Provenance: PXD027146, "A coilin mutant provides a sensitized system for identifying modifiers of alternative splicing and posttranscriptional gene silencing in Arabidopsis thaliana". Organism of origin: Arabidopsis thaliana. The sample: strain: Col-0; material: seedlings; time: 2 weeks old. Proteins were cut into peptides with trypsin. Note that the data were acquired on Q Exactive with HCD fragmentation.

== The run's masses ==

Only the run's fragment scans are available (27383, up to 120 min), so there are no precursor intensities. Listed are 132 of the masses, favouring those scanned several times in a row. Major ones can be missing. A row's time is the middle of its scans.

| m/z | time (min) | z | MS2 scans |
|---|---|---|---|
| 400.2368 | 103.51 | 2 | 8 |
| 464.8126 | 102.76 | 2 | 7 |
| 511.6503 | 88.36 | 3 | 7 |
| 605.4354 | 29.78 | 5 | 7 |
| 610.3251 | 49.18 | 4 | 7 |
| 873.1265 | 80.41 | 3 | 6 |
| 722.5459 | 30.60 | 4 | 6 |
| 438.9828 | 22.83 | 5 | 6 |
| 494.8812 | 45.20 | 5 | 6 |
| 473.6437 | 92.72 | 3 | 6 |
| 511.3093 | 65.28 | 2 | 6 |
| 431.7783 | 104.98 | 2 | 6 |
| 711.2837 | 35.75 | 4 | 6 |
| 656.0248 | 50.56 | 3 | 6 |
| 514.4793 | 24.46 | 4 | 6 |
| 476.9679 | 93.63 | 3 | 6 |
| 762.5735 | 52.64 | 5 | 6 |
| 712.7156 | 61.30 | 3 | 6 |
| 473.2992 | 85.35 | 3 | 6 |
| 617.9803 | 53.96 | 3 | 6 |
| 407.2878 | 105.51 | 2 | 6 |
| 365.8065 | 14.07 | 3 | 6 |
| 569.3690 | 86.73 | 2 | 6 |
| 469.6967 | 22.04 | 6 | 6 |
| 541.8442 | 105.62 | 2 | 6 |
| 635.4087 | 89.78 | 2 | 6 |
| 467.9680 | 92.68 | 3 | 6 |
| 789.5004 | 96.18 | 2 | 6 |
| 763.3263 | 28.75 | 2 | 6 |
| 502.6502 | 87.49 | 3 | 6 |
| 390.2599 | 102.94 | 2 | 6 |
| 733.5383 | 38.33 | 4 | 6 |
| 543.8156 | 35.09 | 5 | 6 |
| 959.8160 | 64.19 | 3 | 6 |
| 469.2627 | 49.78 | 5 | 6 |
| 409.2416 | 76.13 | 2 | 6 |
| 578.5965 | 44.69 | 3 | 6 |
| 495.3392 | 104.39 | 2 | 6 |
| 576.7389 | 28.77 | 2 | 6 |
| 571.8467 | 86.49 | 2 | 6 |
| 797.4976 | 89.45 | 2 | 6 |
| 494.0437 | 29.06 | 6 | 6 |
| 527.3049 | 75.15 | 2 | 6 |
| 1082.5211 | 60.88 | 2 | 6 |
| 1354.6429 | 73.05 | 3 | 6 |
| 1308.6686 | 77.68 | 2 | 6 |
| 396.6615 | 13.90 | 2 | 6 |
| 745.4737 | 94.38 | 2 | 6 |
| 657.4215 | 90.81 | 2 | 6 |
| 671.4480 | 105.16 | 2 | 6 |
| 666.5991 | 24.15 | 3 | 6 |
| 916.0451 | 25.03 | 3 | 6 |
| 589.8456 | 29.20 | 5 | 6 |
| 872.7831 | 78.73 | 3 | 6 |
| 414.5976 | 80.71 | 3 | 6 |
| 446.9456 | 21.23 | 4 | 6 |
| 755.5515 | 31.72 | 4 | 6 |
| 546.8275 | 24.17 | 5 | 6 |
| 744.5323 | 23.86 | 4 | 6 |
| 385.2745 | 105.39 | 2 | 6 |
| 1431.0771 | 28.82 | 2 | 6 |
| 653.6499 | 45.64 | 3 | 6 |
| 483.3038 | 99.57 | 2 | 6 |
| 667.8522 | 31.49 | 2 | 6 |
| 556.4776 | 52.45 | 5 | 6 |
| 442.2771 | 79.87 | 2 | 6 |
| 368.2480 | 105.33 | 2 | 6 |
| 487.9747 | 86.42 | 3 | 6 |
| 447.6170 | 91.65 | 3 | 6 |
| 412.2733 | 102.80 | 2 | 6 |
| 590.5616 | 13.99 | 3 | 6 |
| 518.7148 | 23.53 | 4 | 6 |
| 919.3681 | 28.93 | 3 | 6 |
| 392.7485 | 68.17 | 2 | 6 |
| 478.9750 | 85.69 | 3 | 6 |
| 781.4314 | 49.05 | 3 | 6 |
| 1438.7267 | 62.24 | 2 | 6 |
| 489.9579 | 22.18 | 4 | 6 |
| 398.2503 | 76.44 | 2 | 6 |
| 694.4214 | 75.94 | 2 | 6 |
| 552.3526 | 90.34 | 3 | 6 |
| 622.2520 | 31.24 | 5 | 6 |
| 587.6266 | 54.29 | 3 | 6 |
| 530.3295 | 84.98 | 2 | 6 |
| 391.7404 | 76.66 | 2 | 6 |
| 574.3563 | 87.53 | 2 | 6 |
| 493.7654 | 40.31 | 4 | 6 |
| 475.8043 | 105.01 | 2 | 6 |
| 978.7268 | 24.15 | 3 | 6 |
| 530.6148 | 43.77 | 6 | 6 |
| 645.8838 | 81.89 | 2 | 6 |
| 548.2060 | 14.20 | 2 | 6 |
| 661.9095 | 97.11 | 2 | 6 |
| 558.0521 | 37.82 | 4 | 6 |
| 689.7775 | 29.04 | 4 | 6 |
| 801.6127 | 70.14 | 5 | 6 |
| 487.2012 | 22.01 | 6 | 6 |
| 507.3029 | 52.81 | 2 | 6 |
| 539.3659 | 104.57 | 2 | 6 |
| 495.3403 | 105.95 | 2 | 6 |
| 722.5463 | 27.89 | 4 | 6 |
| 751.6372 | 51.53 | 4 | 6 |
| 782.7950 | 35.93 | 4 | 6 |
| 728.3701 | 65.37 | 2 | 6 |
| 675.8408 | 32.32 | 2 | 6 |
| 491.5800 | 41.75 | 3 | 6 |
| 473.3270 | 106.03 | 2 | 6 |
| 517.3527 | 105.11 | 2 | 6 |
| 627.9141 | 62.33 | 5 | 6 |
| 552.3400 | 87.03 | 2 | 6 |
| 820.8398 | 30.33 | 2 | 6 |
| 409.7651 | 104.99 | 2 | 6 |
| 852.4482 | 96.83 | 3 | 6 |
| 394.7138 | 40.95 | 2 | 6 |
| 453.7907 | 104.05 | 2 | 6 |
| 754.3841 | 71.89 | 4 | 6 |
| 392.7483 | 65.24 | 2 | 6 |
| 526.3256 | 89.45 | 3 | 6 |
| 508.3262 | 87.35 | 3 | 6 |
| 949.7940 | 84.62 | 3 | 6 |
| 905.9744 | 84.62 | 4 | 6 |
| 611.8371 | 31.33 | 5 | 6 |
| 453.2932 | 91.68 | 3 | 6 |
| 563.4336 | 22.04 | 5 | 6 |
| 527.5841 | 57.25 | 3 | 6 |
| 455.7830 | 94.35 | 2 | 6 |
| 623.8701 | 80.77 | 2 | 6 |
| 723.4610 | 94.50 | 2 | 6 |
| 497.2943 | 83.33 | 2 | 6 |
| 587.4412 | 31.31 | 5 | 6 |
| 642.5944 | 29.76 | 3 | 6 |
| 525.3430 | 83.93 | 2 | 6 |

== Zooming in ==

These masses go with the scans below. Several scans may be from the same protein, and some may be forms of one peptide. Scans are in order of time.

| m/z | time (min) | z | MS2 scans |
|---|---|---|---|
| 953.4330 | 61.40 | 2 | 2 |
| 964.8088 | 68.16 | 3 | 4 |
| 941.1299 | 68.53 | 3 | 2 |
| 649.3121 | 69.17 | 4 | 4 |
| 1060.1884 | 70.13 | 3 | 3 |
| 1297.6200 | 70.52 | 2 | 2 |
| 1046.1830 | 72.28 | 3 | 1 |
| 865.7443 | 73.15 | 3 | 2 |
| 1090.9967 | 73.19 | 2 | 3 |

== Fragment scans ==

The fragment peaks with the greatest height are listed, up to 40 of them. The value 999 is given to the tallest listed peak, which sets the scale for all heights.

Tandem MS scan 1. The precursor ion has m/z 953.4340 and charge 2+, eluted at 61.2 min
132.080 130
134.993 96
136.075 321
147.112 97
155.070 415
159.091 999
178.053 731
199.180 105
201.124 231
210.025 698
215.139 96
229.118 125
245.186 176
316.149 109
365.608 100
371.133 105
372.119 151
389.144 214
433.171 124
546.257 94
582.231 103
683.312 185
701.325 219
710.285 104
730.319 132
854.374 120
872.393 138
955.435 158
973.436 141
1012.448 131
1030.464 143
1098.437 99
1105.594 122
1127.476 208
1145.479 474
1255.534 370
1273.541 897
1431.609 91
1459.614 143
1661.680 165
Matched peaks: 245.19 = y2 +LL, 701.33 = b6, 872.39 = b8 +GN, 973.44 = b9 +T, 1030.46 = b10 +G, 1145.48 = b11 +D, 1273.54 = b12 +Q, 1459.61 = b13 +W, 730.32 = b13 2+, 1661.68 = b15 +SD, 433.17 = b4-H2O, 546.26 = b5-H2O, 683.31 = b6-H2O, 854.37 = b8-H2O, 955.44 = b9-H2O, 1012.45 = b10-H2O, 1127.48 = b11-H2O, 1255.53 = b12-H2O, 201.12 = internal DL-CO, 215.14 = internal TI, 229.12 = internal DL, 316.15 = internal SDL, 371.13 = internal WSD-H2O, 389.14 = internal WSD, 136.08 = imm Y, 159.09 = imm W
Peptide call: EGYTIHGNTGDQWSDLL
Assignment confidence: 99%
Protein: hypothetical protein (AT9943_LOCUS17021, A0A7G2F1H0)

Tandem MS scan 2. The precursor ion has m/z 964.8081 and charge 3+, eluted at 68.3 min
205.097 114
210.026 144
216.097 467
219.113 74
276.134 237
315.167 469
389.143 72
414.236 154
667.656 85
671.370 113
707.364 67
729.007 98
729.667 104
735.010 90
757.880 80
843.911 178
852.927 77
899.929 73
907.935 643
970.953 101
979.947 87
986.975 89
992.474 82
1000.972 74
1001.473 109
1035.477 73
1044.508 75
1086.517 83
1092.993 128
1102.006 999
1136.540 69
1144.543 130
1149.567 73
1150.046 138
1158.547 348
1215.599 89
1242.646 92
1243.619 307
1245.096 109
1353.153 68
Matched peaks: 1001.47 = y19 2+, 216.10 = b2 +SQ, 315.17 = b3 +V, 414.24 = b4 +V, 671.37 = b6 +KE, 1242.65 = b11, 707.36 = b13 2+ +GN, 757.88 = b14 2+ +T, 843.91 = b16 2+ +GD, 907.94 = b17 2+ +Q, 1000.97 = b18 2+ +W, 1044.51 = b19 2+ +S, 1102.01 = b20 2+ +D, 1158.55 = b21 2+ +L, 1243.62 = b23 2+ +LG, 992.47 = b18-NH3 2+, 1035.48 = b19-H2O 2+, 1092.99 = b20-H2O 2+, 1150.05 = b21-NH3 2+, 205.10 = internal GF, 219.11 = internal FA, 276.13 = internal GFA, 389.14 = internal WSD
Peptide call: SQVVKEGYTIHGNTGDQWSDLLGFAVA
Assignment confidence: 99%
Protein: hypothetical protein (AT9943_LOCUS17021, A0A7G2F1H0)

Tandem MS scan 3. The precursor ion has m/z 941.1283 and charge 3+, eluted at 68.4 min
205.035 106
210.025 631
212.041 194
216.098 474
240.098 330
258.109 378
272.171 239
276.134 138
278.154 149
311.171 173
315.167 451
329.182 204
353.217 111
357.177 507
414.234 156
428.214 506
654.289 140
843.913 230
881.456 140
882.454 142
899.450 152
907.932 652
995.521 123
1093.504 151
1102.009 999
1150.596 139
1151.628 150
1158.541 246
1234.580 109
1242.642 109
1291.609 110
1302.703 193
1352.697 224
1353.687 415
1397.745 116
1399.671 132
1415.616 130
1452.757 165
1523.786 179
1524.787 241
Against scan 2, this peptide measures about 71.04 Da lighter. The peaks in common include that scan's b2, b3, b4, b11, b16 2+, b17 2+, b20 2+ and b21 2+.
Matched peaks: 216.10 = b2 +SQ, 315.17 = b3 +V, 414.23 = b4 +V, 1242.64 = b11, 843.91 = b16 2+, 907.93 = b17 2+ +Q, 1102.01 = b20 2+ +WSD, 1158.54 = b21 2+ +L, 1093.50 = b20-NH3 2+, 1234.58 = b23-H2O 2+, 276.13 = internal GFA
Peptide call: SQVVKEGYTIHGNTGDQWSDLLGFAV
Assignment confidence: 90%
Protein: hypothetical protein (AT9943_LOCUS17021, A0A7G2F1H0)

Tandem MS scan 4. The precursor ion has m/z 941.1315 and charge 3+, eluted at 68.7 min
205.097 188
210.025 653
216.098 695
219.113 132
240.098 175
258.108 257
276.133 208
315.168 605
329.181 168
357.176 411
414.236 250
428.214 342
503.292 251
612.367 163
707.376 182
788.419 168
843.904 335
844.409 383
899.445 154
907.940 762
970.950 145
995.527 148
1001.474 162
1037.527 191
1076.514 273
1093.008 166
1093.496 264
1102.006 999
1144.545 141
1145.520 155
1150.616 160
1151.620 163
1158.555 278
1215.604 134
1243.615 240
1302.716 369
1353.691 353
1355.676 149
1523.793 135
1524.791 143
Same precursor as scan 3 and at about the same time. Recurring here: that scan's b2, b3, b4, b16 2+, b17 2+, b20 2+ and b21 2+.
Matched peaks: 216.10 = b2 +SQ, 315.17 = b3 +V, 414.24 = b4 +V, 843.90 = b16 2+, 907.94 = b17 2+ +Q, 1102.01 = b20 2+ +WSD, 1158.56 = b21 2+ +L, 1243.62 = b23 2+ +LG, 1093.01 = b20-H2O 2+, 1093.50 = b20-NH3 2+, 205.10 = internal GF, 219.11 = internal FA, 276.13 = internal GFA, 844.41 = b16 2+ 13C
Peptide call: SQVVKEGYTIHGNTGDQWSDLLGFAV
Assignment confidence: 90%
Protein: hypothetical protein (AT9943_LOCUS17021, A0A7G2F1H0)

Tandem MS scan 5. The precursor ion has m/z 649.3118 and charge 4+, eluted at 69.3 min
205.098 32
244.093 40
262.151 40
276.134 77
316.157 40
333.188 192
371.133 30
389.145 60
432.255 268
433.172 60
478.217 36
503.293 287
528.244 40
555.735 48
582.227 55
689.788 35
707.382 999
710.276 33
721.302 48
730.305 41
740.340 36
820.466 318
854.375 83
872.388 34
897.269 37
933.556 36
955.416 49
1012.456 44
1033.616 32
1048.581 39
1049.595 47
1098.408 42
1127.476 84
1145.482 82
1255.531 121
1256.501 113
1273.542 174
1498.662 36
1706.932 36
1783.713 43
Compared with scan 1, this peptide measures about 688.36 Da heavier. Shared peaks include that scan's b8, b11 and b12. Moved by the same mass: scan 1's y2 to 933.56 (y9 here).
Matched peaks: 262.15 = y2 +SR, 333.19 = y3 +A, 432.26 = y4 +V, 503.29 = y5 +A, 707.38 = y7 +GF, 820.47 = y8 +L, 933.56 = y9 +L, 1048.58 = y10 +D, 872.39 = b8, 1145.48 = b11 +TGD, 1273.54 = b12 +Q, 316.16 = y3-NH3, 433.17 = b4-H2O, 740.34 = b7-H2O, 854.38 = b8-H2O, 955.42 = b9-H2O, 478.22 = b9-H2O 2+, 1012.46 = b10-H2O, 1127.48 = b11-H2O, 1255.53 = b12-H2O, 721.30 = b13-H2O 2+, 205.10 = internal GF, 244.09 = internal DQ, 276.13 = internal GFA, 371.13 = internal WSD-H2O, 389.15 = internal WSD
Peptide call: EGYTIHGNTGDQWSDLLGFAVASR
Assignment confidence: 99%
Protein: hypothetical protein (AT9943_LOCUS17021, A0A7G2F1H0)

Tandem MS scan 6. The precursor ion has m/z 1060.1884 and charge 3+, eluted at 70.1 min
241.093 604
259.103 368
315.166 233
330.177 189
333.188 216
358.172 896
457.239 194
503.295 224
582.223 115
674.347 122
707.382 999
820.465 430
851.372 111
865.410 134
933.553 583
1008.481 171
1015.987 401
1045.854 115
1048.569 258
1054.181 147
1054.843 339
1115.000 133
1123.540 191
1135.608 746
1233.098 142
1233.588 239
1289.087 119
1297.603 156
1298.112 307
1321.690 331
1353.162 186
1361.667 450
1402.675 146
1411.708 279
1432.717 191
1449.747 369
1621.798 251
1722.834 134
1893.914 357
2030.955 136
Against scan 5, this peptide measures about 584.33 Da heavier. Recurring here: scan 5's y3, y5, y7, y8, y9 and y10.
Matched peaks: 333.19 = y3 +ASR, 503.30 = y5 +AV, 707.38 = y7 +GF, 820.47 = y8 +L, 933.55 = y9 +L, 1048.57 = y10 +D, 1135.61 = y11 +S, 1321.69 = y12 +W, 1449.75 = y13 +Q, 1621.80 = y15 +GD, 1722.83 = y16 +T, 1893.91 = y18 +GN, 2030.96 = y19 +H, 1015.99 = y19 2+, 1233.10 = y23 2+, 1297.60 = y24 2+ +E, 1361.67 = y25 2+ +K, 259.10 = b2 +[+43.0058]-SQ, 358.17 = b3 +V, 457.24 = b4 +V, 865.41 = b16 2+, 1432.72 = y13-NH3, 1289.09 = y24-NH3 2+, 1353.16 = y25-NH3 2+, 1402.68 = y26-NH3 2+, 241.09 = b2-H2O, 1115.00 = b20-NH3 2+, 330.18 = a3, 1054.18 = precursor-H2O 3+, 315.17 = internal KEG, 1298.11 = y24 2+ 13C
Peptide call: [+43.0058]-SQVVKEGYTIHGNTGDQWSDLLGFAVASR
Assignment confidence: 85%
Runners-up: anything else (15%)
Protein: hypothetical protein (AT9943_LOCUS17021, A0A7G2F1H0)

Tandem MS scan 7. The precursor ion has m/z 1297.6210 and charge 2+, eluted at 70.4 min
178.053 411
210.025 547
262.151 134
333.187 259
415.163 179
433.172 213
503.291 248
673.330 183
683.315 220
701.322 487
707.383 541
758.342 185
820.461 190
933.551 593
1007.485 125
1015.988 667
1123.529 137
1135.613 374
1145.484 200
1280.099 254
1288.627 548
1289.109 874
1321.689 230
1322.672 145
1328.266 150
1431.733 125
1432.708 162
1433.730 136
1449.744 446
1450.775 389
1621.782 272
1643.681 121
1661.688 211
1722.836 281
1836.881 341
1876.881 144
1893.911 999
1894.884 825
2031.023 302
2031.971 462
The same neutral mass as scan 5, in a different charge state. Recurring here: scan 5's b11, y2, y3, y5, y7, y8 and y9.
Matched peaks: 262.15 = y2 +SR, 333.19 = y3 +A, 503.29 = y5 +AV, 707.38 = y7 +GF, 820.46 = y8 +L, 933.55 = y9 +L, 1135.61 = y11 +SD, 1321.69 = y12 +W, 1449.74 = y13 +Q, 1621.78 = y15 +GD, 1722.84 = y16 +T, 1836.88 = y17 +N, 1893.91 = y18 +G, 1015.99 = y19 2+ +H, 701.32 = b6, 758.34 = b7 +G, 1145.48 = b11, 1661.69 = b15, 1431.73 = y13-H2O, 1432.71 = y13-NH3, 1876.88 = y18-NH3, 1007.49 = y19-NH3 2+, 433.17 = b4-H2O, 683.32 = b6-H2O, 1643.68 = b15-H2O, 673.33 = a6, 1289.11 = precursor-NH3 2+
Peptide call: EGYTIHGNTGDQWSDLLGFAVASR
Assignment confidence: 99%
Protein: hypothetical protein (AT9943_LOCUS17021, A0A7G2F1H0)

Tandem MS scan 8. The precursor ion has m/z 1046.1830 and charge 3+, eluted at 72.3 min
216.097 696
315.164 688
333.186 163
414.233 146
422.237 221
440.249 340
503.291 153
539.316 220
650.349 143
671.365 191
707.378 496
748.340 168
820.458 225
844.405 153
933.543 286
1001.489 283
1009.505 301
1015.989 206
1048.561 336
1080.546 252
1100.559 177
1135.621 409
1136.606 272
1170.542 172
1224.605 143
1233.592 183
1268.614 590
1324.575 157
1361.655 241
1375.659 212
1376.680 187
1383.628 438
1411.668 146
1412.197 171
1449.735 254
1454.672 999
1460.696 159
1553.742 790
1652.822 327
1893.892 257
Matched peaks: 333.19 = y3 +ASR, 503.29 = y5 +AV, 650.35 = y6 +F, 707.38 = y7 +G, 820.46 = y8 +L, 933.54 = y9 +L, 1048.56 = y10 +D, 1449.74 = y13 +QWS, 1893.89 = y18, 1015.99 = y19 2+ +H, 1361.66 = y25 2+, 216.10 = b2 +SQ, 315.16 = b3 +V, 414.23 = b4 +V, 671.37 = b6 +KE, 1553.74 = b15-H2O
Peptide call: SQVVKEGYTIHGNTGDQWSDLLGFAVASR with an M+1 precursor
Assignment confidence: 60%
Runners-up: SQVVKEGYTIHGN[+0.9840]TGDQWSDLLGFAVASR (15%); anything else (25%)
Protein: hypothetical protein (AT9943_LOCUS17021, A0A7G2F1H0), if the peptide is right

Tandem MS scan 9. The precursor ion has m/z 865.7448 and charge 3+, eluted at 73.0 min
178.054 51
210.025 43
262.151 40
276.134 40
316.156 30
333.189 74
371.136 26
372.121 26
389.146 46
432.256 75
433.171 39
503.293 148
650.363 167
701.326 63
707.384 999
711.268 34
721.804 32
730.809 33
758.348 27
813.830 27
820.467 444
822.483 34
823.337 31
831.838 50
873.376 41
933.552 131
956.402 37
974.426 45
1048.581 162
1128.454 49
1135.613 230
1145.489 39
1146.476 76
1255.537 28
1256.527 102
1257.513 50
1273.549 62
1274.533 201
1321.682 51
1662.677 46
Against scan 7, this peptide measures about 0.99 Da heavier. Recurring here: scan 7's y2, y3, y5, y7, y8, y9, y11 and y12. Moved by the same mass: scan 7's b11 to 1146.48, b15 to 1662.68.
Matched peaks: 262.15 = y2 +SR, 333.19 = y3 +A, 432.26 = y4 +V, 503.29 = y5 +A, 650.36 = y6 +F, 707.38 = y7 +G, 820.47 = y8 +L, 933.55 = y9 +L, 1048.58 = y10 +D, 1135.61 = y11 +S, 1321.68 = y12 +W, 701.33 = b6, 758.35 = b7 +G, 873.38 = b8 +N[+0.9840], 974.43 = b9 +T, 1146.48 = b11 +GD, 1274.53 = b12 +Q, 730.81 = b13 2+ +W, 1662.68 = b15 +SD, 831.84 = b15 2+, 433.17 = b4-H2O, 1128.45 = b11-H2O, 1256.53 = b12-H2O, 1257.51 = b12-NH3, 721.80 = b13-H2O 2+, 276.13 = internal GFA, 371.14 = internal WSD-H2O, 389.15 = internal WSD
Peptide call: EGYTIHGN[+0.9840]TGDQWSDLLGFAVASR
Assignment confidence: 99%
Protein: hypothetical protein (AT9943_LOCUS17021, A0A7G2F1H0)

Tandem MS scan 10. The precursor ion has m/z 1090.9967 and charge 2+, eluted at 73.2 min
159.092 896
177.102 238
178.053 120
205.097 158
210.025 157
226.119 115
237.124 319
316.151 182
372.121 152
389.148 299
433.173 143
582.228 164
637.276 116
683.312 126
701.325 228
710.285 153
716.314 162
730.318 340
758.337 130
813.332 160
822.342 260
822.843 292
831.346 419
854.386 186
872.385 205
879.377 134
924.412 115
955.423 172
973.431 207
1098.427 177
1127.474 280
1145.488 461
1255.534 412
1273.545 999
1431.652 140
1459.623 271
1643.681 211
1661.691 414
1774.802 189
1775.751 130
Relative to scan 1, this peptide measures about 275.13 Da heavier. Recurring here: scan 1's b6, b8, b9, b11, b12, b13, b13 2+ and b15.
Matched peaks: 237.12 = y2 +FA, 701.33 = b6, 872.39 = b8 +GN, 973.43 = b9 +T, 1145.49 = b11 +GD, 1273.55 = b12 +Q, 637.28 = b12 2+, 1459.62 = b13 +W, 730.32 = b13 2+, 1661.69 = b15 +SD, 831.35 = b15 2+, 433.17 = b4-H2O, 683.31 = b6-H2O, 854.39 = b8-H2O, 955.42 = b9-H2O, 1127.47 = b11-H2O, 1255.53 = b12-H2O, 1643.68 = b15-H2O, 822.34 = b15-H2O 2+, 879.38 = b16-NH3 2+, 177.10 = internal GF-CO, 205.10 = internal GF, 316.15 = internal SDL, 389.15 = internal WSD, 159.09 = imm W, 822.84 = b15-H2O 2+ 13C
Peptide call: EGYTIHGNTGDQWSDLLGFA
Assignment confidence: 99%
Protein: hypothetical protein (AT9943_LOCUS17021, A0A7G2F1H0)

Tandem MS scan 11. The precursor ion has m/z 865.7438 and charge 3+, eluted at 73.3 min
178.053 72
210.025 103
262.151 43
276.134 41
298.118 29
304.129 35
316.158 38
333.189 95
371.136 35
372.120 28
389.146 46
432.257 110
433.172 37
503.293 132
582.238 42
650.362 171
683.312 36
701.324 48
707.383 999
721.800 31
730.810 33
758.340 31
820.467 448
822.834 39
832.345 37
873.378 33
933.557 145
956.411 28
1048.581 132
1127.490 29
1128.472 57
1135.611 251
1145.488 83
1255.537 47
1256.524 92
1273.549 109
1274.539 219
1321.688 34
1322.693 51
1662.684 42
The same precursor as scan 9 and at about the same time. Shared peaks include that scan's y5, y6, y7, y8, y9, y10, y11 and y12.
Matched peaks: 262.15 = y2 +SR, 333.19 = y3 +A, 432.26 = y4 +V, 503.29 = y5 +A, 650.36 = y6 +F, 707.38 = y7 +G, 820.47 = y8 +L, 933.56 = y9 +L, 1048.58 = y10 +D, 1135.61 = y11 +S, 1321.69 = y12 +W, 701.32 = b6, 758.34 = b7 +G, 873.38 = b8 +N[+0.9840], 1274.54 = b12, 730.81 = b13 2+ +W, 1662.68 = b15 +SD, 316.16 = y3-NH3, 433.17 = b4-H2O, 683.31 = b6-H2O, 956.41 = b9-H2O, 1128.47 = b11-H2O, 1256.52 = b12-H2O, 721.80 = b13-H2O 2+, 822.83 = b15-H2O 2+, 276.13 = internal GFA, 371.14 = internal WSD-H2O, 389.15 = internal WSD, 1322.69 = y12 13C
Peptide call: EGYTIHGN[+0.9840]TGDQWSDLLGFAVASR
Assignment confidence: 55%
Runners-up: EGYTIHGNTGDQWSDLLGFAVASR with an M+1 precursor (30%); EGYTIHGNTGDQ[+0.9840]WSDLLGFAVASR (15%)
Protein: hypothetical protein (AT9943_LOCUS17021, A0A7G2F1H0)

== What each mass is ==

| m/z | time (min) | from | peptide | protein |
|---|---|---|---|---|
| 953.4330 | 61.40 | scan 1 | EGYTIHGNTGDQWSDLL | hypothetical protein (A0A7G2F1H0) |
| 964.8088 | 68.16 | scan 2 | SQVVKEGYTIHGNTGDQWSDLLGFAVA | hypothetical protein (A0A7G2F1H0) |
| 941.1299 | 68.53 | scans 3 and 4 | SQVVKEGYTIHGNTGDQWSDLLGFAV | hypothetical protein (A0A7G2F1H0) |
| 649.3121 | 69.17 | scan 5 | EGYTIHGNTGDQWSDLLGFAVASR | hypothetical protein (A0A7G2F1H0) |
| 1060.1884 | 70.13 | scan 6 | [+43.0058]-SQVVKEGYTIHGNTGDQWSDLLGFAVASR | hypothetical protein (A0A7G2F1H0) |
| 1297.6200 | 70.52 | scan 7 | EGYTIHGNTGDQWSDLLGFAVASR | hypothetical protein (A0A7G2F1H0) |
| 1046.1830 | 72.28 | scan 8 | SQVVKEGYTIHGNTGDQWSDLLGFAVASR with an M+1 precursor (uncertain) | hypothetical protein (A0A7G2F1H0), if the peptide is right |
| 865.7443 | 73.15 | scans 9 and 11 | EGYTIHGN[+0.9840]TGDQWSDLLGFAVASR | hypothetical protein (A0A7G2F1H0) |
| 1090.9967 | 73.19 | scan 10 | EGYTIHGNTGDQWSDLLGFA | hypothetical protein (A0A7G2F1H0) |

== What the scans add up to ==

- Scans 1, 2, 3, 4, 5, 6, 7, 9, 10 and 11: 6 peptides of hypothetical protein (AT9943_LOCUS17021, A0A7G2F1H0). These scans cover residues 216-244 of its 501 residues. Scan 8 may belong here too.